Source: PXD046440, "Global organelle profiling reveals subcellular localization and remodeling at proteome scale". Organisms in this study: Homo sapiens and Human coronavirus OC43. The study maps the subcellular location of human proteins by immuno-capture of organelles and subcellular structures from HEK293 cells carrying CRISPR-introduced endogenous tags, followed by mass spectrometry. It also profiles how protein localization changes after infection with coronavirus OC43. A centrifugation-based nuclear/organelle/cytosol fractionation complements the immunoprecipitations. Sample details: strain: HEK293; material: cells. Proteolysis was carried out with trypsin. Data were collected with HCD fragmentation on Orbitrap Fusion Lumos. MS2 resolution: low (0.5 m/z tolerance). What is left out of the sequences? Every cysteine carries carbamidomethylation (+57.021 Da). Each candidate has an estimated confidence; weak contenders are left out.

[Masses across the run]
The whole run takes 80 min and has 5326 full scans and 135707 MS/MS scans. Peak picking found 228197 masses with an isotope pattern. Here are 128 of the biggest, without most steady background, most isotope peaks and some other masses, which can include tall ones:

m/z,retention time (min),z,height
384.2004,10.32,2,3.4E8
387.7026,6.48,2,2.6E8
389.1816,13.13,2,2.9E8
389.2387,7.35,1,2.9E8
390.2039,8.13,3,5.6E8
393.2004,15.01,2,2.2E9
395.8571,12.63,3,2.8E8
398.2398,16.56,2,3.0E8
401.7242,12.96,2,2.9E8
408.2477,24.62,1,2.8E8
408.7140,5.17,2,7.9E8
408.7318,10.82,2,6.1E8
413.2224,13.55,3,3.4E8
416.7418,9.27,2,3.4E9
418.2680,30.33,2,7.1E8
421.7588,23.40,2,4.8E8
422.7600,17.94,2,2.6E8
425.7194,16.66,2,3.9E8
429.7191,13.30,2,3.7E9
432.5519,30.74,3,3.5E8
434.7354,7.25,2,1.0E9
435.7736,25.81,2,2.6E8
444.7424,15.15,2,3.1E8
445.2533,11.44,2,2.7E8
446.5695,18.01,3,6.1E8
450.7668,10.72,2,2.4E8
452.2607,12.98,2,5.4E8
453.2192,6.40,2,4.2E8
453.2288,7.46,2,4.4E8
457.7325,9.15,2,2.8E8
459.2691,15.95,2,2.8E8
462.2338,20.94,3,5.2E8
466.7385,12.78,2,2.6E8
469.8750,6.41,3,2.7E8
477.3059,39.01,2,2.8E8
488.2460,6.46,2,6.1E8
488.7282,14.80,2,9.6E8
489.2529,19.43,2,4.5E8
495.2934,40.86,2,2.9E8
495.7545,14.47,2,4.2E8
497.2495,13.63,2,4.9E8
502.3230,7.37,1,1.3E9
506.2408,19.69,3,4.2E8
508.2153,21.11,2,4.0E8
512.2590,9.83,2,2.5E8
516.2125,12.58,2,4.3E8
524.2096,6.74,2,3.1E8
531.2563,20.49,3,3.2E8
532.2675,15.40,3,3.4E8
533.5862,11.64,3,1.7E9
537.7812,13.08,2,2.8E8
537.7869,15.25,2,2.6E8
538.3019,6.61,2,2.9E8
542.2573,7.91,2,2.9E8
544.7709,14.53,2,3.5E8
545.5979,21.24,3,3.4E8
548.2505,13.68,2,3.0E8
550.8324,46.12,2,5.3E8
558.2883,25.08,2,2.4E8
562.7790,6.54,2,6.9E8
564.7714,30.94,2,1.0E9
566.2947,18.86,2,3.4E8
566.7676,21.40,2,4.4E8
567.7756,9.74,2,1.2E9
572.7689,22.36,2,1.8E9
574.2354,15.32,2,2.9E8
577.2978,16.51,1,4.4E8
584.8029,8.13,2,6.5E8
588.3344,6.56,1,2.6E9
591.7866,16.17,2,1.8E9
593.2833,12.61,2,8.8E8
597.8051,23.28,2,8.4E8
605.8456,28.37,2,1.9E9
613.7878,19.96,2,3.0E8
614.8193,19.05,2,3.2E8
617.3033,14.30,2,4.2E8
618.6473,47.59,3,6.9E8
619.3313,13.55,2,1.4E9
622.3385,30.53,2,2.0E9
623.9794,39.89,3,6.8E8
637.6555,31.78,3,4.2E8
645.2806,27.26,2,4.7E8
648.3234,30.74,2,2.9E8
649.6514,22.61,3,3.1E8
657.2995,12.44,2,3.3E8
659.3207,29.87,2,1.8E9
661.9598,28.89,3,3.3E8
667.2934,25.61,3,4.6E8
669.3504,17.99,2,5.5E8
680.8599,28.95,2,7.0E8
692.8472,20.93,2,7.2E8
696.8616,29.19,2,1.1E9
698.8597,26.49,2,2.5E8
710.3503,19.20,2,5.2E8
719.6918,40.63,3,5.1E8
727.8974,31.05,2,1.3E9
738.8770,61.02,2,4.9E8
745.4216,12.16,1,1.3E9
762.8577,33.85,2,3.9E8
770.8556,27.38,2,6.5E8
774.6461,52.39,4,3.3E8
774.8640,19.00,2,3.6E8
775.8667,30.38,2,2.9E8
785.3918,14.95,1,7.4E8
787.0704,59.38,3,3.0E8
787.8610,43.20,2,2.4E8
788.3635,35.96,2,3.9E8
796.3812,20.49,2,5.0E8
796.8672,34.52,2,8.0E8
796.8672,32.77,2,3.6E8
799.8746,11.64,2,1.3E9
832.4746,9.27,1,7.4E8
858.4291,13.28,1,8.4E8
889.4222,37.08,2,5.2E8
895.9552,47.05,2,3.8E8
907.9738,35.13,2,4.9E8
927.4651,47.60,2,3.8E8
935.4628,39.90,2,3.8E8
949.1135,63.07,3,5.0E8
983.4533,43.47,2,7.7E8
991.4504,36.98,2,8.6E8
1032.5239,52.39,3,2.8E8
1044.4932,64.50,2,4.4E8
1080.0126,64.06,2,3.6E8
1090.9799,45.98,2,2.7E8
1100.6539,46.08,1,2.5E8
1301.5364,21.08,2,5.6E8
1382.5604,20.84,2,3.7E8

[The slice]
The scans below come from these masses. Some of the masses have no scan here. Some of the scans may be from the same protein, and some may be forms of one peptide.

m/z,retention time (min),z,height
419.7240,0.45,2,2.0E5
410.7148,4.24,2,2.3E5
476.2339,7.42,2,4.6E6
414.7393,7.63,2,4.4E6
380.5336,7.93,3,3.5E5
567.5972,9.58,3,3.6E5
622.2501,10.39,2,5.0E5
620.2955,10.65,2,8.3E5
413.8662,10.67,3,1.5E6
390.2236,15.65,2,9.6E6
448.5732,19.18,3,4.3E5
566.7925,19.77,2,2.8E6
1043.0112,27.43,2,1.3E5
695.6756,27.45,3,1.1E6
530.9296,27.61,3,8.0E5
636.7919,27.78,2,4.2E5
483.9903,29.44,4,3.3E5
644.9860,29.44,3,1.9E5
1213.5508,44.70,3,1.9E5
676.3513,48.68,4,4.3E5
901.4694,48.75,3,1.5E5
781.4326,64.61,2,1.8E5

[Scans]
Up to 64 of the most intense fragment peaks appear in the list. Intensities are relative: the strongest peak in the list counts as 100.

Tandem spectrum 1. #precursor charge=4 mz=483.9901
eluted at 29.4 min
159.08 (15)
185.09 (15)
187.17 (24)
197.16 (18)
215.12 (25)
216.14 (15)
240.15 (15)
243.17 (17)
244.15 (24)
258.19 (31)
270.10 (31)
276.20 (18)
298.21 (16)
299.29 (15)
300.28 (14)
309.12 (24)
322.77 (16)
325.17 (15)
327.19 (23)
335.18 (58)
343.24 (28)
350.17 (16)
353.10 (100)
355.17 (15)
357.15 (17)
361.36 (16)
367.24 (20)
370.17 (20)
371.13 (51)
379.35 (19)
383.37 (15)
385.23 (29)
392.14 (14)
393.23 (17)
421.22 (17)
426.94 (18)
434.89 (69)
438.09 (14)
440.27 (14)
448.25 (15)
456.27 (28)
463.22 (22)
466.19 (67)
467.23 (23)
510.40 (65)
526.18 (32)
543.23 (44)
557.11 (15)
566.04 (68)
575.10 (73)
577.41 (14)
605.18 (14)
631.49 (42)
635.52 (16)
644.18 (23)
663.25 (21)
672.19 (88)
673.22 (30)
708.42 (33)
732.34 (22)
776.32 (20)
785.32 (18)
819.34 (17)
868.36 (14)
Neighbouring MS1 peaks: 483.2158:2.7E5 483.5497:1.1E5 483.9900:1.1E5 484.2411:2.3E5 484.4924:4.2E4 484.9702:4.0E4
Top candidate: GERAEELENELHHLEK
ID confidence: 0.99
Interpreted peaks:
159.08 (15) = a2
185.09 (15) = ?
187.17 (24) = b2
197.16 (18) = ?
215.12 (25) = ?
216.14 (15) = ?
240.15 (15) = ?
243.17 (17) = ?
244.15 (24) = ?
258.19 (31) = ?
270.10 (31) = ?
276.20 (18) = y2
298.21 (16) = ?
299.29 (15) = ?
300.28 (14) = ?
309.12 (24) = ?
322.77 (16) = ?
325.17 (15) = b3-H2O
327.19 (23) = ?
335.18 (58) = ?
343.24 (28) = b3
350.17 (16) = ?
353.10 (100) = ?
355.17 (15) = ?
357.15 (17) = ?
361.36 (16) = ?
367.24 (20) = ?
370.17 (20) = ?
371.13 (51) = ?
379.35 (19) = ?
383.37 (15) = ?
385.23 (29) = ?
392.14 (14) = ?
393.23 (17) = b7^2+
421.22 (17) = ?
426.94 (18) = ?
434.89 (69) = ?
438.09 (14) = ?
440.27 (14) = ?
448.25 (15) = ?
456.27 (28) = ?
463.22 (22) = ?
466.19 (67) = ?
467.23 (23) = ?
510.40 (65) = y8^2+
526.18 (32) = y4
543.23 (44) = b5
557.11 (15) = ?
566.04 (68) = ?
575.10 (73) = y9^2+
577.41 (14) = ?
605.18 (14) = ?
631.49 (42) = y10^2+
635.52 (16) = ?
644.18 (23) = ?
663.25 (21) = y5
672.19 (88) = b6
673.22 (30) = b6 M+1
708.42 (33) = ?
732.34 (22) = ?
776.32 (20) = y6
785.32 (18) = b7
819.34 (17) = ?
868.36 (14) = ?

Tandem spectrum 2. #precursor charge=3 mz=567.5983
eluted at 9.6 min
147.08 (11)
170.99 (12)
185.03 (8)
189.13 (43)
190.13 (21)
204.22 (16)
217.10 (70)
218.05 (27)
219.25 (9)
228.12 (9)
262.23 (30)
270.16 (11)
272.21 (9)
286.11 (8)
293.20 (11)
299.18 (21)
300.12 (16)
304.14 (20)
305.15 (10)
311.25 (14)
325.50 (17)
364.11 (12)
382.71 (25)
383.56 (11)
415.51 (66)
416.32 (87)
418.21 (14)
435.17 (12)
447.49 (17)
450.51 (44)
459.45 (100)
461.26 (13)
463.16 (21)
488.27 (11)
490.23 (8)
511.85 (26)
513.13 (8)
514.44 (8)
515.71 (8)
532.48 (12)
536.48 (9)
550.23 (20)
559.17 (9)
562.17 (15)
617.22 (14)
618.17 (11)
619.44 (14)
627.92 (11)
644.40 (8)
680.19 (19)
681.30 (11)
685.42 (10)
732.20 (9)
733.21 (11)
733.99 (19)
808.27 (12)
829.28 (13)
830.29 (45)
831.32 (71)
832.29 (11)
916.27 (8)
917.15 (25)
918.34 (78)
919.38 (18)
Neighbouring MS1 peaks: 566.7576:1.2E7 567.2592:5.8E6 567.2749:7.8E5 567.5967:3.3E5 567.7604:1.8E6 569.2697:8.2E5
Top candidate: ERLLHDEQSTDDSR
ID confidence: 0.90
Interpreted peaks:
147.08 (11) = ?
170.99 (12) = ?
185.03 (8) = ?
189.13 (43) = y3^2+
190.13 (21) = ?
204.22 (16) = ?
217.10 (70) = ?
218.05 (27) = ?
219.25 (9) = ?
228.12 (9) = ?
262.23 (30) = y2
270.16 (11) = ?
272.21 (9) = ?
286.11 (8) = b2
293.20 (11) = ?
299.18 (21) = ?
300.12 (16) = ?
304.14 (20) = ?
305.15 (10) = ?
311.25 (14) = ?
325.50 (17) = ?
364.11 (12) = ?
382.71 (25) = b6^2+
383.56 (11) = ?
415.51 (66) = ?
416.32 (87) = ?
418.21 (14) = ?
435.17 (12) = ?
447.49 (17) = b7^2+
450.51 (44) = ?
459.45 (100) = ?
461.26 (13) = ?
463.16 (21) = ?
488.27 (11) = ?
490.23 (8) = ?
511.85 (26) = ?
513.13 (8) = ?
514.44 (8) = ?
515.71 (8) = ?
532.48 (12) = ?
536.48 (9) = ?
550.23 (20) = ?
559.17 (9) = ?
562.17 (15) = ?
617.22 (14) = ?
618.17 (11) = ?
619.44 (14) = ?
627.92 (11) = ?
644.40 (8) = ?
680.19 (19) = y6
681.30 (11) = y6 M+1
685.42 (10) = ?
732.20 (9) = ?
733.21 (11) = ?
733.99 (19) = ?
808.27 (12) = y7
829.28 (13) = ?
830.29 (45) = ?
831.32 (71) = ?
832.29 (11) = ?
916.27 (8) = ?
917.15 (25) = ?
918.34 (78) = ?
919.38 (18) = ?

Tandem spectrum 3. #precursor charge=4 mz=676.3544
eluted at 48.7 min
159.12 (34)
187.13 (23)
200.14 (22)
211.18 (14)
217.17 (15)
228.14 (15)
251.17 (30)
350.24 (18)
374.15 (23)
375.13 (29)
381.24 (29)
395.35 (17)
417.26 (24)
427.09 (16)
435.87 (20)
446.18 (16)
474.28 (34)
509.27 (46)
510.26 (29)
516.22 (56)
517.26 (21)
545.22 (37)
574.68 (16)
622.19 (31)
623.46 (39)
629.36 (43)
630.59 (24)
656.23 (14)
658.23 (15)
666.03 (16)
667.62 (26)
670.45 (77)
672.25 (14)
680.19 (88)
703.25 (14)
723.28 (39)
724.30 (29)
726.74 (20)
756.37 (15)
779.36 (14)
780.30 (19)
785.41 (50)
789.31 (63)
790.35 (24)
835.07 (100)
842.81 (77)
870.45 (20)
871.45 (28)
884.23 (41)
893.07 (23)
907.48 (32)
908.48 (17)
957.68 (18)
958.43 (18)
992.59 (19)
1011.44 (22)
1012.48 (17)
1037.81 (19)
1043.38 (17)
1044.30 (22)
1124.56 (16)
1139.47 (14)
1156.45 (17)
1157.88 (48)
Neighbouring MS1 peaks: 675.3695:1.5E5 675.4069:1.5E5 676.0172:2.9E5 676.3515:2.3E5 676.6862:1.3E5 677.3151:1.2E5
Top candidate: LHVQEQYIHPLPLDTECIVNGVK
ID confidence: 0.99
Interpreted peaks:
159.12 (34) = ?
187.13 (23) = ?
200.14 (22) = ?
211.18 (14) = ?
217.17 (15) = ?
228.14 (15) = y2-H2O
251.17 (30) = b2
350.24 (18) = b3
374.15 (23) = ?
375.13 (29) = ?
381.24 (29) = ?
395.35 (17) = y7^2+
417.26 (24) = y4
427.09 (16) = ?
435.87 (20) = ?
446.18 (16) = ?
474.28 (34) = ?
509.27 (46) = ?
510.26 (29) = ?
516.22 (56) = y5
517.26 (21) = y5 M+1
545.22 (37) = ?
574.68 (16) = b9^2+
622.19 (31) = ?
623.46 (39) = b10^2+
629.36 (43) = y6
630.59 (24) = ?
656.23 (14) = ?
658.23 (15) = ?
666.03 (16) = ?
667.62 (26) = ?
670.45 (77) = ?
672.25 (14) = ?
680.19 (88) = b11^2+
703.25 (14) = ?
723.28 (39) = ?
724.30 (29) = ?
726.74 (20) = ?
756.37 (15) = ?
779.36 (14) = ?
780.30 (19) = ?
785.41 (50) = b13^2+ or y20^3+
789.31 (63) = y7
790.35 (24) = y7 M+1
835.07 (100) = ?
842.81 (77) = b14^2+
870.45 (20) = ?
871.45 (28) = ?
884.23 (41) = ?
893.07 (23) = b15^2+
907.48 (32) = ?
908.48 (17) = ?
957.68 (18) = b16^2+
958.43 (18) = ?
992.59 (19) = ?
1011.44 (22) = b8
1012.48 (17) = b8 M+1
1037.81 (19) = b17^2+
1043.38 (17) = ?
1044.30 (22) = ?
1124.56 (16) = ?
1139.47 (14) = ?
1156.45 (17) = ?
1157.88 (48) = ?

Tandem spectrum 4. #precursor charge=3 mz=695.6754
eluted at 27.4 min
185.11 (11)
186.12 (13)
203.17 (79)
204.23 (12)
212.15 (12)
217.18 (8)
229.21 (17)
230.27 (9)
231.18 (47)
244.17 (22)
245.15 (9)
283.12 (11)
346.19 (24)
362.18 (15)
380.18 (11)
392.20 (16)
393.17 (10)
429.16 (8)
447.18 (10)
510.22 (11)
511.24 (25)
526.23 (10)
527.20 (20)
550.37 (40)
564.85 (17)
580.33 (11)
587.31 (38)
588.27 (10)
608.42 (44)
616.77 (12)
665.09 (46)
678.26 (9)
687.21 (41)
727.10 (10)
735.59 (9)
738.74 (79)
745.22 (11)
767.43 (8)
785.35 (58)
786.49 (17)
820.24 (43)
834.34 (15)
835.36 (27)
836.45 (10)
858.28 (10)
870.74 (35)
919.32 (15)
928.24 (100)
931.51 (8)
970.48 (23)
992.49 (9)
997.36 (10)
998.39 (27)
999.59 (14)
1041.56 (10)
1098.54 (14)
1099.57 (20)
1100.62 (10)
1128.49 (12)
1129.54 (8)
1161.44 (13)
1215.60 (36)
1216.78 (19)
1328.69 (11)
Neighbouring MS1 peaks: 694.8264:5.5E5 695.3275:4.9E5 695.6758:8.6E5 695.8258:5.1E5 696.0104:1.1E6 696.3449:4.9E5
Top candidate: TEDTYFISSAGKPTPGTQGK
ID confidence: 0.99
Interpreted peaks:
185.11 (11) = ?
186.12 (13) = y2-H2O
203.17 (79) = a2
204.23 (12) = ?
212.15 (12) = ?
217.18 (8) = y4^2+
229.21 (17) = ?
230.27 (9) = ?
231.18 (47) = b2
244.17 (22) = ?
245.15 (9) = ?
283.12 (11) = ?
346.19 (24) = b3
362.18 (15) = ?
380.18 (11) = ?
392.20 (16) = ?
393.17 (10) = ?
429.16 (8) = b4-H2O
447.18 (10) = b4
510.22 (11) = ?
511.24 (25) = ?
526.23 (10) = ?
527.20 (20) = ?
550.37 (40) = ?
564.85 (17) = y12^2+
580.33 (11) = ?
587.31 (38) = y6
588.27 (10) = y6 M+1
608.42 (44) = y13^2+
616.77 (12) = ?
665.09 (46) = y14^2+
678.26 (9) = ?
687.21 (41) = ?
727.10 (10) = ?
735.59 (9) = ?
738.74 (79) = y15^2+
745.22 (11) = ?
767.43 (8) = y8-H2O
785.35 (58) = y8
786.49 (17) = y8 M+1
820.24 (43) = y16^2+
834.34 (15) = ?
835.36 (27) = ?
836.45 (10) = ?
858.28 (10) = ?
870.74 (35) = y17^2+
919.32 (15) = ?
928.24 (100) = y18^2+
931.51 (8) = ?
970.48 (23) = y10
992.49 (9) = y19^2+
997.36 (10) = ?
998.39 (27) = ?
999.59 (14) = ?
1041.56 (10) = y11
1098.54 (14) = ?
1099.57 (20) = ?
1100.62 (10) = ?
1128.49 (12) = y12
1129.54 (8) = y12 M+1
1161.44 (13) = ?
1215.60 (36) = y13
1216.78 (19) = y13 M+1
1328.69 (11) = y14

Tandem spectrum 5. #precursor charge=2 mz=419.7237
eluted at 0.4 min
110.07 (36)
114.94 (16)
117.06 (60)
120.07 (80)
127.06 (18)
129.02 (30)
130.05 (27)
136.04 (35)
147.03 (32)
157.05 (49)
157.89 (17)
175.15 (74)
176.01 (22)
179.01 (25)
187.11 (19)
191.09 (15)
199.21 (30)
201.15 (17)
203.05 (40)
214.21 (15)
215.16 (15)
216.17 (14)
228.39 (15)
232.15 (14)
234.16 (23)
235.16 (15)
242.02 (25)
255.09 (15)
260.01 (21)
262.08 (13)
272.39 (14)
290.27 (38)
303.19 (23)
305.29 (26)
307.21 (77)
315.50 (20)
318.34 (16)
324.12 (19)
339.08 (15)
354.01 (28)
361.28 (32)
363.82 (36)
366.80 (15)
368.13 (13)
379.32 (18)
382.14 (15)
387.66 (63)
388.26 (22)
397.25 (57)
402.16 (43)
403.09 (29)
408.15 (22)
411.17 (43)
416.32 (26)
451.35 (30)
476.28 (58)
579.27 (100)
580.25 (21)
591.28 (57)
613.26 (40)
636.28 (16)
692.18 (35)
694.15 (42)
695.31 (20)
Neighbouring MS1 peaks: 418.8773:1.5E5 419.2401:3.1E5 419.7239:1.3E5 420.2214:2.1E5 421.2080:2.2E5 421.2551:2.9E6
Top candidate: QHPDTLK
ID confidence: 0.75
Other possibilities: QPHDTLK (prob. 0.05)
Interpreted peaks, assuming the first:
110.07 (36) = immonium H
114.94 (16) = ?
117.06 (60) = ?
120.07 (80) = ?
127.06 (18) = ?
129.02 (30) = ?
130.05 (27) = ?
136.04 (35) = ?
147.03 (32) = y1
157.05 (49) = ?
157.89 (17) = ?
175.15 (74) = ?
176.01 (22) = ?
179.01 (25) = ?
187.11 (19) = ?
191.09 (15) = ?
199.21 (30) = ?
201.15 (17) = ?
203.05 (40) = ?
214.21 (15) = ?
215.16 (15) = ?
216.17 (14) = ?
228.39 (15) = ?
232.15 (14) = ?
234.16 (23) = ?
235.16 (15) = ?
242.02 (25) = ?
255.09 (15) = ?
260.01 (21) = ?
262.08 (13) = ?
272.39 (14) = ?
290.27 (38) = ?
303.19 (23) = ?
305.29 (26) = ?
307.21 (77) = ?
315.50 (20) = ?
318.34 (16) = ?
324.12 (19) = ?
339.08 (15) = ?
354.01 (28) = ?
361.28 (32) = y3
363.82 (36) = ?
366.80 (15) = ?
368.13 (13) = ?
379.32 (18) = ?
382.14 (15) = ?
387.66 (63) = ?
388.26 (22) = ?
397.25 (57) = ?
402.16 (43) = ?
403.09 (29) = ?
408.15 (22) = ?
411.17 (43) = ?
416.32 (26) = ?
451.35 (30) = ?
476.28 (58) = y4
579.27 (100) = b5
580.25 (21) = b5 M+1
591.28 (57) = ?
613.26 (40) = ?
636.28 (16) = ?
692.18 (35) = ?
694.15 (42) = ?
695.31 (20) = ?

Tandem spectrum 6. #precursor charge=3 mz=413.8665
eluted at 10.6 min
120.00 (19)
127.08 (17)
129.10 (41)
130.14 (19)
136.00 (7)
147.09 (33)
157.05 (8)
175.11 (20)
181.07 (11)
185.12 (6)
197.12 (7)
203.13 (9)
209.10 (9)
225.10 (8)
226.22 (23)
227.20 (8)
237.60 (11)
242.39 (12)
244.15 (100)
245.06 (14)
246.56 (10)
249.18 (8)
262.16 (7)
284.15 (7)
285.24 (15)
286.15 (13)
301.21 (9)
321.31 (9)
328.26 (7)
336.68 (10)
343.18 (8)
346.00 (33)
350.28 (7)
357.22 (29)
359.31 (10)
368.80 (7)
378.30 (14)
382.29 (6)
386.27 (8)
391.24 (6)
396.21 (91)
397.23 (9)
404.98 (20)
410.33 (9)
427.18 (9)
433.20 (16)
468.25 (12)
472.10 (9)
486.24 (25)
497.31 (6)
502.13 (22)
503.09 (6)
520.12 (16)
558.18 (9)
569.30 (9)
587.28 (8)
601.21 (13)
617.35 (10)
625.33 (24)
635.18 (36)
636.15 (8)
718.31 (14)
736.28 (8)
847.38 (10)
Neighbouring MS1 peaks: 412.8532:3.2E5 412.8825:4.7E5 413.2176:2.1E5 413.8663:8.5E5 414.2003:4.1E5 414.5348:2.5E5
Top candidate: EPHSSDTELPK
ID confidence: 0.99
Interpreted peaks:
120.00 (19) = ?
127.08 (17) = ?
129.10 (41) = y1-H2O
130.14 (19) = ?
136.00 (7) = ?
147.09 (33) = y1
157.05 (8) = ?
175.11 (20) = ?
181.07 (11) = ?
185.12 (6) = ?
197.12 (7) = ?
203.13 (9) = ?
209.10 (9) = b2-H2O
225.10 (8) = ?
226.22 (23) = b4^2+ or y2-H2O
227.20 (8) = ?
237.60 (11) = ?
242.39 (12) = ?
244.15 (100) = y2
245.06 (14) = ?
246.56 (10) = ?
249.18 (8) = ?
262.16 (7) = ?
284.15 (7) = ?
285.24 (15) = ?
286.15 (13) = ?
301.21 (9) = ?
321.31 (9) = ?
328.26 (7) = ?
336.68 (10) = ?
343.18 (8) = ?
346.00 (33) = b3-H2O
350.28 (7) = ?
357.22 (29) = y3
359.31 (10) = ?
368.80 (7) = b7-H2O^2+
378.30 (14) = ?
382.29 (6) = ?
386.27 (8) = y7-H2O^2+
391.24 (6) = ?
396.21 (91) = ?
397.23 (9) = ?
404.98 (20) = ?
410.33 (9) = ?
427.18 (9) = ?
433.20 (16) = b4-H2O or b8-H2O^2+
468.25 (12) = y4-H2O
472.10 (9) = ?
486.24 (25) = y4
497.31 (6) = ?
502.13 (22) = ?
503.09 (6) = ?
520.12 (16) = ?
558.18 (9) = ?
569.30 (9) = ?
587.28 (8) = y5
601.21 (13) = ?
617.35 (10) = ?
625.33 (24) = ?
635.18 (36) = b6-H2O
636.15 (8) = b6-H2O M+1
718.31 (14) = ?
736.28 (8) = ?
847.38 (10) = ?

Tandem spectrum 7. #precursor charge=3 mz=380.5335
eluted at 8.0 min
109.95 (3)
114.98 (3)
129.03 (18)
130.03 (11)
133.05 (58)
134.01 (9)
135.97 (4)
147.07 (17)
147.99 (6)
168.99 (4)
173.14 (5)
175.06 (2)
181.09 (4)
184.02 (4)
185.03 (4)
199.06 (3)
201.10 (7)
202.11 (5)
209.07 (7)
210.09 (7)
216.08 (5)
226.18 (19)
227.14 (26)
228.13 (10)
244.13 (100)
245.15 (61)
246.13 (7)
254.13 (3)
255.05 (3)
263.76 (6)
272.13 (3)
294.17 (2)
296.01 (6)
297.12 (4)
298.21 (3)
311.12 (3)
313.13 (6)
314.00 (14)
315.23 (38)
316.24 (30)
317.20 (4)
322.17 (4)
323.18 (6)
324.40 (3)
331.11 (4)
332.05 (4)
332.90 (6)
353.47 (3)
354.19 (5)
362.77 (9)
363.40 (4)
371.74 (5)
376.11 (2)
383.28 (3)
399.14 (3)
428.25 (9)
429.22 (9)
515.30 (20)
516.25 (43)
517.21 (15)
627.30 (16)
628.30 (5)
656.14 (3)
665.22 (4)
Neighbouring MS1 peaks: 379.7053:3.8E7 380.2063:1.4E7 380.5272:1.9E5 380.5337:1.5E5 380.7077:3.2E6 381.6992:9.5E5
Top candidate: no confident match

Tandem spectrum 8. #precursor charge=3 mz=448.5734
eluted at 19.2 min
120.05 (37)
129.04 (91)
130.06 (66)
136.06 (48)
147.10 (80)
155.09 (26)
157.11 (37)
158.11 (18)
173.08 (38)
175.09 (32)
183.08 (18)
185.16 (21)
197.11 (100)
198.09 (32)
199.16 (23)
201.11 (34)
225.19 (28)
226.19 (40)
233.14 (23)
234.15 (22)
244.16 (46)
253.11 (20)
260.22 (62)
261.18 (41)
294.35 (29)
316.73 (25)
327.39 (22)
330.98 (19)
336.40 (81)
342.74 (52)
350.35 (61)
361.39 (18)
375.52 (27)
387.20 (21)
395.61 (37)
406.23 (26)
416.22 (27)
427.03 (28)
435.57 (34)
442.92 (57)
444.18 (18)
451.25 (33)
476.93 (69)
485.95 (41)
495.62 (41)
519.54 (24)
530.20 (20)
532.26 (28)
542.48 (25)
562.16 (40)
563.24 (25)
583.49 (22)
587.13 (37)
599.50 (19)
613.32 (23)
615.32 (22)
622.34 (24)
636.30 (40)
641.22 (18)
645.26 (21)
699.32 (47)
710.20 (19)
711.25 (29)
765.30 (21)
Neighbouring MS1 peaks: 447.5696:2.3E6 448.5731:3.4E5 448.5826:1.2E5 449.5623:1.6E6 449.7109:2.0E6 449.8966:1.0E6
Top candidate: EREFHLGTLNK
ID confidence: 0.85
Other possibilities: REEFHLGTLNK (prob. 0.05)
Interpreted peaks, assuming the first:
120.05 (37) = immonium F
129.04 (91) = y1-H2O
130.06 (66) = ?
136.06 (48) = ?
147.10 (80) = y1
155.09 (26) = ?
157.11 (37) = ?
158.11 (18) = ?
173.08 (38) = ?
175.09 (32) = ?
183.08 (18) = ?
185.16 (21) = ?
197.11 (100) = ?
198.09 (32) = ?
199.16 (23) = ?
201.11 (34) = ?
225.19 (28) = ?
226.19 (40) = ?
233.14 (23) = ?
234.15 (22) = ?
244.16 (46) = ?
253.11 (20) = ?
260.22 (62) = ?
261.18 (41) = ?
294.35 (29) = ?
316.73 (25) = ?
327.39 (22) = ?
330.98 (19) = ?
336.40 (81) = ?
342.74 (52) = ?
350.35 (61) = b5^2+
361.39 (18) = ?
375.52 (27) = ?
387.20 (21) = a3
395.61 (37) = ?
406.23 (26) = ?
416.22 (27) = ?
427.03 (28) = ?
435.57 (34) = b7^2+
442.92 (57) = precursor-H2O^3+
444.18 (18) = ?
451.25 (33) = ?
476.93 (69) = ?
485.95 (41) = b8^2+
495.62 (41) = ?
519.54 (24) = ?
530.20 (20) = y9^2+
532.26 (28) = y5
542.48 (25) = b9^2+
562.16 (40) = b4
563.24 (25) = ?
583.49 (22) = ?
587.13 (37) = ?
599.50 (19) = ?
613.32 (23) = ?
615.32 (22) = ?
622.34 (24) = ?
636.30 (40) = ?
641.22 (18) = ?
645.26 (21) = y6
699.32 (47) = b5
710.20 (19) = ?
711.25 (29) = ?
765.30 (21) = ?

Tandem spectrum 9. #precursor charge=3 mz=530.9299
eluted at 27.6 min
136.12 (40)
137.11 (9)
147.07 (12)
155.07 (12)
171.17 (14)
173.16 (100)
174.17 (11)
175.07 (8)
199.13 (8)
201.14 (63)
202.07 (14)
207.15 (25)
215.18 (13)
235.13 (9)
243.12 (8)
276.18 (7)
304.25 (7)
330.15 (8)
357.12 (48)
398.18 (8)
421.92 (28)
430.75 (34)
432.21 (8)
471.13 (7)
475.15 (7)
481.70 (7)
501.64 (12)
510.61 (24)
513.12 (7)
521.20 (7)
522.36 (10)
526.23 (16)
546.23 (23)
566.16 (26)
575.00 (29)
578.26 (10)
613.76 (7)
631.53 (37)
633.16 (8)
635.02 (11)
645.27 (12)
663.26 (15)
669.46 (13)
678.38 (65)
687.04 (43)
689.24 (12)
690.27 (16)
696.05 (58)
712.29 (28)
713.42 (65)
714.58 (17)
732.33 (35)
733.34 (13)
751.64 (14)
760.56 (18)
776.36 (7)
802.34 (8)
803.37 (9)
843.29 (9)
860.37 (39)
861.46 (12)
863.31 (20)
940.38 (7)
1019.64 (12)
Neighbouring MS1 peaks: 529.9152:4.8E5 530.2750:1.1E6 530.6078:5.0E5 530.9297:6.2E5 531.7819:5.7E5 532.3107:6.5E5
Against scan 1, this peptide measures about 342.16 Da lighter. The peaks in common include scan 1's y2, y4, y5, y6, y8^2+, y9^2+ and y10^2+. Moved by the same mass: scan 1's b5 to 201.14 (b2 here), b6 to 330.15 (b3 here).
Top candidate: AEELENELHHLEK
ID confidence: 0.99
Interpreted peaks:
136.12 (40) = ?
137.11 (9) = ?
147.07 (12) = y1
155.07 (12) = ?
171.17 (14) = ?
173.16 (100) = a2
174.17 (11) = ?
175.07 (8) = ?
199.13 (8) = ?
201.14 (63) = b2
202.07 (14) = ?
207.15 (25) = ?
215.18 (13) = ?
235.13 (9) = ?
243.12 (8) = ?
276.18 (7) = y2
304.25 (7) = ?
330.15 (8) = b3
357.12 (48) = ?
398.18 (8) = ?
421.92 (28) = ?
430.75 (34) = ?
432.21 (8) = ?
471.13 (7) = ?
475.15 (7) = ?
481.70 (7) = ?
501.64 (12) = ?
510.61 (24) = y8^2+
513.12 (7) = ?
521.20 (7) = ?
522.36 (10) = ?
526.23 (16) = y4
546.23 (23) = ?
566.16 (26) = ?
575.00 (29) = y9^2+
578.26 (10) = ?
613.76 (7) = ?
631.53 (37) = y10^2+
633.16 (8) = ?
635.02 (11) = ?
645.27 (12) = y5-H2O
663.26 (15) = y5
669.46 (13) = ?
678.38 (65) = ?
687.04 (43) = ?
689.24 (12) = ?
690.27 (16) = ?
696.05 (58) = y11^2+
712.29 (28) = ?
713.42 (65) = ?
714.58 (17) = ?
732.33 (35) = ?
733.34 (13) = ?
751.64 (14) = ?
760.56 (18) = y12^2+
776.36 (7) = y6
802.34 (8) = ?
803.37 (9) = ?
843.29 (9) = ?
860.37 (39) = ?
861.46 (12) = ?
863.31 (20) = ?
940.38 (7) = ?
1019.64 (12) = y8

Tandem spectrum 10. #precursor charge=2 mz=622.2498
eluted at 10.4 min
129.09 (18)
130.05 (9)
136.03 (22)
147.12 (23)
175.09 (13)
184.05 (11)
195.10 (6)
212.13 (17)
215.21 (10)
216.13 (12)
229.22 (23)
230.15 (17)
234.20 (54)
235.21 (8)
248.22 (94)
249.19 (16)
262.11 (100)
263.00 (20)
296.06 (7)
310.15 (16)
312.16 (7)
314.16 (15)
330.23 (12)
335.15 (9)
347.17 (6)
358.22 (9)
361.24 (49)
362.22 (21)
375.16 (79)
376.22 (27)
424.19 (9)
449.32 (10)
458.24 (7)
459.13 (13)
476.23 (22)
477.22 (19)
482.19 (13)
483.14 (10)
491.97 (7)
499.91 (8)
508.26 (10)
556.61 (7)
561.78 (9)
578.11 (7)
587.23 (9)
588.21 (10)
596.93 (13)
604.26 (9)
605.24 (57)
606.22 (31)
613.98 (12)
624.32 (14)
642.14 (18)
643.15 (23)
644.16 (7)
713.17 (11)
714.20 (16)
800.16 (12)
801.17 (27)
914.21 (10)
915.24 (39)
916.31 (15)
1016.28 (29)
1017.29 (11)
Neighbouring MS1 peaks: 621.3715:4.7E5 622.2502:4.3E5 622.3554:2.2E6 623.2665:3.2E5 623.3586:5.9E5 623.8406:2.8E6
Top candidate: NNTNSACFCR
ID confidence: 0.90
Interpreted peaks:
129.09 (18) = ?
130.05 (9) = ?
136.03 (22) = ?
147.12 (23) = ?
175.09 (13) = y1
184.05 (11) = ?
195.10 (6) = ?
212.13 (17) = b2-NH3
215.21 (10) = ?
216.13 (12) = ?
229.22 (23) = b2
230.15 (17) = ?
234.20 (54) = ?
235.21 (8) = ?
248.22 (94) = ?
249.19 (16) = ?
262.11 (100) = ?
263.00 (20) = ?
296.06 (7) = ?
310.15 (16) = ?
312.16 (7) = b3-H2O
314.16 (15) = ?
330.23 (12) = b3
335.15 (9) = y2
347.17 (6) = ?
358.22 (9) = ?
361.24 (49) = ?
362.22 (21) = ?
375.16 (79) = ?
376.22 (27) = ?
424.19 (9) = ?
449.32 (10) = ?
458.24 (7) = ?
459.13 (13) = ?
476.23 (22) = ?
477.22 (19) = ?
482.19 (13) = y3
483.14 (10) = ?
491.97 (7) = ?
499.91 (8) = ?
508.26 (10) = y8^2+
556.61 (7) = ?
561.78 (9) = ?
578.11 (7) = ?
587.23 (9) = ?
588.21 (10) = ?
596.93 (13) = ?
604.26 (9) = ?
605.24 (57) = ?
606.22 (31) = ?
613.98 (12) = ?
624.32 (14) = y4-H2O
642.14 (18) = y4
643.15 (23) = ?
644.16 (7) = ?
713.17 (11) = y5
714.20 (16) = ?
800.16 (12) = y6
801.17 (27) = ?
914.21 (10) = y7
915.24 (39) = ?
916.31 (15) = ?
1016.28 (29) = ?
1017.29 (11) = ?

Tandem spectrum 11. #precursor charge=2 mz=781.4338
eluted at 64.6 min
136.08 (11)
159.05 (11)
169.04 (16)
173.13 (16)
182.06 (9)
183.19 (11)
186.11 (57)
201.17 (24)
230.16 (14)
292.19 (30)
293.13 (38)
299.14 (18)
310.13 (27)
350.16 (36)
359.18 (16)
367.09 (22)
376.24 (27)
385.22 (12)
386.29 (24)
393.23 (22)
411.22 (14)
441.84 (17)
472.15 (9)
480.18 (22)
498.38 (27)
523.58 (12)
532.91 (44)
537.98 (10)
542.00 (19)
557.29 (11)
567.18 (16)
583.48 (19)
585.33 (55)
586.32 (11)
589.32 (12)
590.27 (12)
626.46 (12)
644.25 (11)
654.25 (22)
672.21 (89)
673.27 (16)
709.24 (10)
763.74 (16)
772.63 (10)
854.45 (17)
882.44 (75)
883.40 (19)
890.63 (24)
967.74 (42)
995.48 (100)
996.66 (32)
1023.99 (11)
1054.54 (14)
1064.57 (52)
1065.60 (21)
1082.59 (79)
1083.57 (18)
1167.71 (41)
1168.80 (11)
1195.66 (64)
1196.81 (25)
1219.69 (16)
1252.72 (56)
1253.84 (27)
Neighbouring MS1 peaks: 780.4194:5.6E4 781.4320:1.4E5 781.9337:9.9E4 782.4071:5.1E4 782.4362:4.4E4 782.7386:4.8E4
Top candidate: RSDLLSPLLSLGQY
ID confidence: 0.99
Interpreted peaks:
136.08 (11) = immonium Y
159.05 (11) = ?
169.04 (16) = ?
173.13 (16) = ?
182.06 (9) = y1
183.19 (11) = ?
186.11 (57) = ?
201.17 (24) = ?
230.16 (14) = ?
292.19 (30) = y2-H2O
293.13 (38) = ?
299.14 (18) = ?
310.13 (27) = y2
350.16 (36) = ?
359.18 (16) = b3
367.09 (22) = y3
376.24 (27) = ?
385.22 (12) = b7^2+
386.29 (24) = ?
393.23 (22) = ?
411.22 (14) = ?
441.84 (17) = b8^2+
472.15 (9) = b4
480.18 (22) = y4
498.38 (27) = b9^2+
523.58 (12) = ?
532.91 (44) = ?
537.98 (10) = ?
542.00 (19) = ?
557.29 (11) = a5
567.18 (16) = y5
583.48 (19) = ?
585.33 (55) = b5
586.32 (11) = b5 M+1
589.32 (12) = ?
590.27 (12) = ?
626.46 (12) = ?
644.25 (11) = a6
654.25 (22) = b6-H2O
672.21 (89) = b6
673.27 (16) = b6 M+1
709.24 (10) = ?
763.74 (16) = ?
772.63 (10) = precursor-H2O^2+
854.45 (17) = a8
882.44 (75) = b8
883.40 (19) = b8 M+1
890.63 (24) = ?
967.74 (42) = ?
995.48 (100) = b9
996.66 (32) = b9 M+1
1023.99 (11) = ?
1054.54 (14) = a10
1064.57 (52) = b10-H2O
1065.60 (21) = ?
1082.59 (79) = b10
1083.57 (18) = b10 M+1
1167.71 (41) = ?
1168.80 (11) = ?
1195.66 (64) = b11
1196.81 (25) = b11 M+1
1219.69 (16) = ?
1252.72 (56) = b12
1253.84 (27) = b12 M+1

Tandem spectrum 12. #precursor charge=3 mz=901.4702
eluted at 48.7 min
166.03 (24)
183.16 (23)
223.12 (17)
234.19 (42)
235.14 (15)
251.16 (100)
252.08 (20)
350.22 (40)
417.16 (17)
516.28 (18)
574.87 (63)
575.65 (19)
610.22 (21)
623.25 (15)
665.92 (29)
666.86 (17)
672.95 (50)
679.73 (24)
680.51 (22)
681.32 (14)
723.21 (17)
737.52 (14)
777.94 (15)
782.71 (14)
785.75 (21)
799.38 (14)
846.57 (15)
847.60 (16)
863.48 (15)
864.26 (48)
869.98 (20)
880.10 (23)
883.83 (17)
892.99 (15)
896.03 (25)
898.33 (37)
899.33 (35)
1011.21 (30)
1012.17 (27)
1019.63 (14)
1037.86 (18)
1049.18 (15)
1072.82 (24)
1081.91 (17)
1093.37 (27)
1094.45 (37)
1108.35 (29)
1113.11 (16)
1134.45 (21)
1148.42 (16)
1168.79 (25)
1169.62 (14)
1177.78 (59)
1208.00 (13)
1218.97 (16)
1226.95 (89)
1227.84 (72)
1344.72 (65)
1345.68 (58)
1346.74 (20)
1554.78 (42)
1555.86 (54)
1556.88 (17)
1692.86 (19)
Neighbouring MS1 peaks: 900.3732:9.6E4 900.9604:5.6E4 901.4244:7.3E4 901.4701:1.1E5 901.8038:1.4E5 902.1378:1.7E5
The same neutral mass as scan 3, at another charge and at about the same time. The peaks in common include scan 3's b3, b9^2+, b10^2+, b11^2+, b15^2+, b17^2+, y4 and y5.
Top candidate: LHVQEQYIHPLPLDTECIVNGVK
ID confidence: 0.99
Interpreted peaks:
166.03 (24) = ?
183.16 (23) = ?
223.12 (17) = a2
234.19 (42) = ?
235.14 (15) = ?
251.16 (100) = b2
252.08 (20) = ?
350.22 (40) = b3
417.16 (17) = y4
516.28 (18) = y5
574.87 (63) = b9^2+
575.65 (19) = ?
610.22 (21) = ?
623.25 (15) = b10^2+
665.92 (29) = ?
666.86 (17) = ?
672.95 (50) = y12^2+
679.73 (24) = b11^2+
680.51 (22) = ?
681.32 (14) = ?
723.21 (17) = ?
737.52 (14) = ?
777.94 (15) = y14^2+
782.71 (14) = ?
785.75 (21) = ?
799.38 (14) = ?
846.57 (15) = y15^2+
847.60 (16) = ?
863.48 (15) = ?
864.26 (48) = y22^3+
869.98 (20) = ?
880.10 (23) = ?
883.83 (17) = ?
892.99 (15) = b15^2+
896.03 (25) = ?
898.33 (37) = b7
899.33 (35) = ?
1011.21 (30) = ?
1012.17 (27) = ?
1019.63 (14) = y9
1037.86 (18) = b17^2+
1049.18 (15) = ?
1072.82 (24) = ?
1081.91 (17) = ?
1093.37 (27) = ?
1094.45 (37) = b18^2+
1108.35 (29) = ?
1113.11 (16) = y19^2+
1134.45 (21) = y10
1148.42 (16) = ?
1168.79 (25) = ?
1169.62 (14) = ?
1177.78 (59) = ?
1208.00 (13) = ?
1218.97 (16) = ?
1226.95 (89) = y21^2+
1227.84 (72) = ?
1344.72 (65) = y12
1345.68 (58) = y12 M+1
1346.74 (20) = ?
1554.78 (42) = y14
1555.86 (54) = ?
1556.88 (17) = ?
1692.86 (19) = ?

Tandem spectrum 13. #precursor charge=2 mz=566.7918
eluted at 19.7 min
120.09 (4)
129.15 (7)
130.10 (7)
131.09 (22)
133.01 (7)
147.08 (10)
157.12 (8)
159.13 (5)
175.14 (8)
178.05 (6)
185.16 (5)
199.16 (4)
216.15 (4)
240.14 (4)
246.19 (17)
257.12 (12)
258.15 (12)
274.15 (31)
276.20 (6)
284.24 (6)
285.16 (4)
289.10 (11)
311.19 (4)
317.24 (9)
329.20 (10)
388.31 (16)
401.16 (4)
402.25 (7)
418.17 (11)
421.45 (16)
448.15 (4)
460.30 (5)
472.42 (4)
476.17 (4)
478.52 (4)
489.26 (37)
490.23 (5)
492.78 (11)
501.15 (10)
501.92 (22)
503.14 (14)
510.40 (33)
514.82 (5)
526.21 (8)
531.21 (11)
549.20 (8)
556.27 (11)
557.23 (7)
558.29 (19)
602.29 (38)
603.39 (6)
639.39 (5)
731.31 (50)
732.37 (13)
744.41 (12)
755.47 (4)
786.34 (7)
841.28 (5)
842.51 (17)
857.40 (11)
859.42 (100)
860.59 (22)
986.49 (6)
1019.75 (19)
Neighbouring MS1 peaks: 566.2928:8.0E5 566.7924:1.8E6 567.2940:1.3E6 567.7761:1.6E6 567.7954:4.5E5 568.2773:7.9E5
Top candidate: ICQELTAAAR
ID confidence: 0.90
Other possibilities: QCIEAVEKR (prob. 0.05)
Interpreted peaks, assuming the first:
120.09 (4) = ?
129.15 (7) = ?
130.10 (7) = ?
131.09 (22) = ?
133.01 (7) = ?
147.08 (10) = ?
157.12 (8) = y1-H2O
159.13 (5) = ?
175.14 (8) = y1
178.05 (6) = ?
185.16 (5) = ?
199.16 (4) = ?
216.15 (4) = ?
240.14 (4) = ?
246.19 (17) = y2 or a2
257.12 (12) = ?
258.15 (12) = ?
274.15 (31) = b2
276.20 (6) = ?
284.24 (6) = ?
285.16 (4) = ?
289.10 (11) = ?
311.19 (4) = ?
317.24 (9) = y3
329.20 (10) = ?
388.31 (16) = y4
401.16 (4) = ?
402.25 (7) = b3
418.17 (11) = ?
421.45 (16) = y8-H2O^2+
448.15 (4) = ?
460.30 (5) = ?
472.42 (4) = ?
476.17 (4) = ?
478.52 (4) = ?
489.26 (37) = y5
490.23 (5) = y5 M+1
492.78 (11) = ?
501.15 (10) = ?
501.92 (22) = ?
503.14 (14) = ?
510.40 (33) = y9^2+
514.82 (5) = ?
526.21 (8) = ?
531.21 (11) = b4
549.20 (8) = ?
556.27 (11) = ?
557.23 (7) = ?
558.29 (19) = ?
602.29 (38) = y6
603.39 (6) = y6 M+1
639.39 (5) = ?
731.31 (50) = y7
732.37 (13) = y7 M+1
744.41 (12) = ?
755.47 (4) = ?
786.34 (7) = ?
841.28 (5) = ?
842.51 (17) = y8-NH3
857.40 (11) = ?
859.42 (100) = y8
860.59 (22) = y8 M+1
986.49 (6) = ?
1019.75 (19) = y9

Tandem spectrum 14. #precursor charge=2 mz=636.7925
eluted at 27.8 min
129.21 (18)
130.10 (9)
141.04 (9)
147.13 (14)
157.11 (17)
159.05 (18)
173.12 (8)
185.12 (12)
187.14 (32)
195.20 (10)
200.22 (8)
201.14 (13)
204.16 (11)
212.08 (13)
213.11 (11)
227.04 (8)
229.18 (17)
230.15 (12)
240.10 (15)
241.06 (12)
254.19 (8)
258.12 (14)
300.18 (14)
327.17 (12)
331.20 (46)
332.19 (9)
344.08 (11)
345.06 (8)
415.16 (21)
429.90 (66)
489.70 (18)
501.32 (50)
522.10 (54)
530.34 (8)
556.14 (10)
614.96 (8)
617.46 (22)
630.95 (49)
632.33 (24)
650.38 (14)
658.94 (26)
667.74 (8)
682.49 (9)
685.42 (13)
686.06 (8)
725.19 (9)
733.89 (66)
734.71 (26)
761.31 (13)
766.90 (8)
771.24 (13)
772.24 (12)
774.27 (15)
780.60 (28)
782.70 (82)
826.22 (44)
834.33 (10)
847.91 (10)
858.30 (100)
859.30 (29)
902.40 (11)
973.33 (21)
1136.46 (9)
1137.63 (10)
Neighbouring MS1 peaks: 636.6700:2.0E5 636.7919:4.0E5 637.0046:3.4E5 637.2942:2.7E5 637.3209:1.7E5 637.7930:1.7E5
Top candidate: ADLDPEMPAEGK
ID confidence: 0.99
Interpreted peaks:
129.21 (18) = ?
130.10 (9) = ?
141.04 (9) = ?
147.13 (14) = y1
157.11 (17) = ?
159.05 (18) = a2
173.12 (8) = ?
185.12 (12) = ?
187.14 (32) = b2
195.20 (10) = ?
200.22 (8) = ?
201.14 (13) = ?
204.16 (11) = y2
212.08 (13) = ?
213.11 (11) = ?
227.04 (8) = ?
229.18 (17) = ?
230.15 (12) = ?
240.10 (15) = ?
241.06 (12) = ?
254.19 (8) = ?
258.12 (14) = ?
300.18 (14) = b3
327.17 (12) = ?
331.20 (46) = ?
332.19 (9) = ?
344.08 (11) = ?
345.06 (8) = ?
415.16 (21) = b4
429.90 (66) = y8^2+
489.70 (18) = ?
501.32 (50) = y5
522.10 (54) = ?
530.34 (8) = ?
556.14 (10) = ?
614.96 (8) = ?
617.46 (22) = ?
630.95 (49) = ?
632.33 (24) = y6
650.38 (14) = ?
658.94 (26) = ?
667.74 (8) = ?
682.49 (9) = ?
685.42 (13) = ?
686.06 (8) = ?
725.19 (9) = ?
733.89 (66) = ?
734.71 (26) = ?
761.31 (13) = y7
766.90 (8) = ?
771.24 (13) = ?
772.24 (12) = ?
774.27 (15) = ?
780.60 (28) = ?
782.70 (82) = ?
826.22 (44) = ?
834.33 (10) = ?
847.91 (10) = ?
858.30 (100) = y8
859.30 (29) = y8 M+1
902.40 (11) = ?
973.33 (21) = y9
1136.46 (9) = ?
1137.63 (10) = ?

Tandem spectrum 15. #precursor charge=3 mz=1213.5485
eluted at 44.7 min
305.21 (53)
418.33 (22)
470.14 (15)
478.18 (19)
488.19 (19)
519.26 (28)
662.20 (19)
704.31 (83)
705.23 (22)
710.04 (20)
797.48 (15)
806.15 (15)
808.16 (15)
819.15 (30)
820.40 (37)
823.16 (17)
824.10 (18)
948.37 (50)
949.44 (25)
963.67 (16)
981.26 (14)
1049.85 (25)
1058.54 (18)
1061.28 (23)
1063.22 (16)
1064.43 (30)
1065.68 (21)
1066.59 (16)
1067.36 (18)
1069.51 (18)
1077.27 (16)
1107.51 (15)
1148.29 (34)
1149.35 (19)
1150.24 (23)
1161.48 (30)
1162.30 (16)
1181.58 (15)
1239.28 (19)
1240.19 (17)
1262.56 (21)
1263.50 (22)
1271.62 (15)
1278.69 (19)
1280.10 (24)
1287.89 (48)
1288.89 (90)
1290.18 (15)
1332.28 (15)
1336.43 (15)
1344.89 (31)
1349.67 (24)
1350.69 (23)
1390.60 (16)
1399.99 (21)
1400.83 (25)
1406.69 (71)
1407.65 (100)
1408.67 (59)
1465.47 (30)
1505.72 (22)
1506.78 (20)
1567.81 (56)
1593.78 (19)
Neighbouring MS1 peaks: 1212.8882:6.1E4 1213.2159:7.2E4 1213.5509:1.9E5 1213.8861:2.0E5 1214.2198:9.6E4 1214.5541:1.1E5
Top candidate: SDSSEGFLQLPHQDSQDSSSVGSN[+0.9840]SLEDGQTLGTK
ID confidence: 0.45
Other possibilities: SDSSEGFLQLPHQDSQDSSSVGSNSLEDGQ[+0.9840]TLGTK (prob. 0.20); SDSSEGFLQLPHQDSQ[+0.9840]DSSSVGSNSLEDGQTLGTK (prob. 0.10); SDSSEGFLQLPHQDSQDSSSVGSNSLEDGQTLGTK picked at isotope +1 (prob. 0.10)
Interpreted peaks, assuming the first:
305.21 (53) = y3
418.33 (22) = y4
470.14 (15) = ?
478.18 (19) = ?
488.19 (19) = b5-H2O
519.26 (28) = y5
662.20 (19) = ?
704.31 (83) = y7
705.23 (22) = y7 M+1
710.04 (20) = ?
797.48 (15) = y16^2+
806.15 (15) = ?
808.16 (15) = ?
819.15 (30) = ?
820.40 (37) = ?
823.16 (17) = b8
824.10 (18) = ?
948.37 (50) = y9
949.44 (25) = y9 M+1
963.67 (16) = ?
981.26 (14) = ?
1049.85 (25) = y21^2+
1058.54 (18) = ?
1061.28 (23) = ?
1063.22 (16) = ?
1064.43 (30) = b10
1065.68 (21) = ?
1066.59 (16) = ?
1067.36 (18) = b20^2+
1069.51 (18) = ?
1077.27 (16) = ?
1107.51 (15) = ?
1148.29 (34) = ?
1149.35 (19) = ?
1150.24 (23) = ?
1161.48 (30) = b11
1162.30 (16) = b11 M+1
1181.58 (15) = ?
1239.28 (19) = ?
1240.19 (17) = ?
1262.56 (21) = ?
1263.50 (22) = y12
1271.62 (15) = ?
1278.69 (19) = ?
1280.10 (24) = ?
1287.89 (48) = y25^2+
1288.89 (90) = ?
1290.18 (15) = ?
1332.28 (15) = ?
1336.43 (15) = ?
1344.89 (31) = y26^2+
1349.67 (24) = ?
1350.69 (23) = ?
1390.60 (16) = y14-NH3
1399.99 (21) = ?
1400.83 (25) = ?
1406.69 (71) = ?
1407.65 (100) = y14
1408.67 (59) = ?
1465.47 (30) = y28^2+
1505.72 (22) = ?
1506.78 (20) = ?
1567.81 (56) = ?
1593.78 (19) = y16

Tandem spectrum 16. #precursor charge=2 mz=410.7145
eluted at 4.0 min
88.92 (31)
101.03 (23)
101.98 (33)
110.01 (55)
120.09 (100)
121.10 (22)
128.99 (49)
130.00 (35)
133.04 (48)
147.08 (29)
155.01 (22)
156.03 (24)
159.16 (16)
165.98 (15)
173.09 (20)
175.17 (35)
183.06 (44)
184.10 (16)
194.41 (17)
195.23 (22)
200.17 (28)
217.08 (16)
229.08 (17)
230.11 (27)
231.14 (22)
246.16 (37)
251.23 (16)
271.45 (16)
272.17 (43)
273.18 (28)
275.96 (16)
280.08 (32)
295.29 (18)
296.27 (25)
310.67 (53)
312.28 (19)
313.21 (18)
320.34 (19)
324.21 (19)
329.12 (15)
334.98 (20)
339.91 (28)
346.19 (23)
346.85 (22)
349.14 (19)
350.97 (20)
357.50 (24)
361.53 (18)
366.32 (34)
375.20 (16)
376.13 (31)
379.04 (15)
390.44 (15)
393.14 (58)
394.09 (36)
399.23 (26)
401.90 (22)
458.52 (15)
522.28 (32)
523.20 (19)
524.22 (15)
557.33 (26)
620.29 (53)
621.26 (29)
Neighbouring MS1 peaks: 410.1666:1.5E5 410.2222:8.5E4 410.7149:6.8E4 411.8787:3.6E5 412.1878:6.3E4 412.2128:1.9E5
Top candidate: AQVM[+15.9949]EVK
ID confidence: 0.85
Interpreted peaks:
88.92 (31) = ?
101.03 (23) = ?
101.98 (33) = ?
110.01 (55) = ?
120.09 (100) = ?
121.10 (22) = ?
128.99 (49) = y1-H2O
130.00 (35) = ?
133.04 (48) = ?
147.08 (29) = y1
155.01 (22) = ?
156.03 (24) = ?
159.16 (16) = ?
165.98 (15) = ?
173.09 (20) = ?
175.17 (35) = ?
183.06 (44) = b2-NH3
184.10 (16) = ?
194.41 (17) = ?
195.23 (22) = ?
200.17 (28) = b2
217.08 (16) = ?
229.08 (17) = ?
230.11 (27) = ?
231.14 (22) = ?
246.16 (37) = y2
251.23 (16) = ?
271.45 (16) = ?
272.17 (43) = ?
273.18 (28) = ?
275.96 (16) = ?
280.08 (32) = ?
295.29 (18) = ?
296.27 (25) = ?
310.67 (53) = ?
312.28 (19) = ?
313.21 (18) = ?
320.34 (19) = ?
324.21 (19) = ?
329.12 (15) = ?
334.98 (20) = ?
339.91 (28) = ?
346.19 (23) = ?
346.85 (22) = ?
349.14 (19) = ?
350.97 (20) = ?
357.50 (24) = ?
361.53 (18) = ?
366.32 (34) = ?
375.20 (16) = y3
376.13 (31) = ?
379.04 (15) = ?
390.44 (15) = ?
393.14 (58) = ?
394.09 (36) = ?
399.23 (26) = ?
401.90 (22) = precursor-H2O^2+
458.52 (15) = ?
522.28 (32) = y4
523.20 (19) = ?
524.22 (15) = ?
557.33 (26) = ?
620.29 (53) = ?
621.26 (29) = ?

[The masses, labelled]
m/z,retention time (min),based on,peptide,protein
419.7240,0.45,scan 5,QHPDTLK (uncertain),"NEB, if the peptide is right"
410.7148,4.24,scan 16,AQVM[+15.9949]EVK,-
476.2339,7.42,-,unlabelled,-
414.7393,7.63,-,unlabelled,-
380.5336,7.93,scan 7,unlabelled,-
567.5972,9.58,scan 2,ERLLHDEQSTDDSR,CCDC88A
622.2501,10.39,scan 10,NNTNSACFCR,DCLRE1A
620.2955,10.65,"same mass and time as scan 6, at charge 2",EPHSSDTELPK,HSPA13
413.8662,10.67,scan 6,EPHSSDTELPK,HSPA13
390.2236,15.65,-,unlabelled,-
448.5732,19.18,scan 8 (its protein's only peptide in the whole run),EREFHLGTLNK,DCAF12 (rests on one peptide)
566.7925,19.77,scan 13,ICQELTAAAR,-
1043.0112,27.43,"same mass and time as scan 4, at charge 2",TEDTYFISSAGKPTPGTQGK,CCDC88A
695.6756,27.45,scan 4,TEDTYFISSAGKPTPGTQGK,CCDC88A
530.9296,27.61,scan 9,AEELENELHHLEK,CCDC88A
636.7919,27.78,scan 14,ADLDPEMPAEGK,FAM83D
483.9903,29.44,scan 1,GERAEELENELHHLEK,CCDC88A
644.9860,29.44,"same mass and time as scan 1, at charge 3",GERAEELENELHHLEK,CCDC88A
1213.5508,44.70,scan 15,SDSSEGFLQLPHQDSQDSSSVGSN[+0.9840]SLEDGQTLGTK (modification uncertain),CCDC88A
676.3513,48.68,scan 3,LHVQEQYIHPLPLDTECIVNGVK,DCLRE1A
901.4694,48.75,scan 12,LHVQEQYIHPLPLDTECIVNGVK,DCLRE1A
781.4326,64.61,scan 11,RSDLLSPLLSLGQY,NUP133

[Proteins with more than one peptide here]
- Scans 1, 2, 4, 9 and 15: 5 peptides of Girdin (CCDC88A, Q3V6T2). These scans cover residues 624-639, 940-953, 1425-1459 and 1761-1780 of its 1871 residues.
- Scans 3, 10 and 12: 2 peptides of DNA cross-link repair 1A protein (DCLRE1A, Q6PJP8). These scans cover residues 498-507 and 763-785 of its 1040 residues.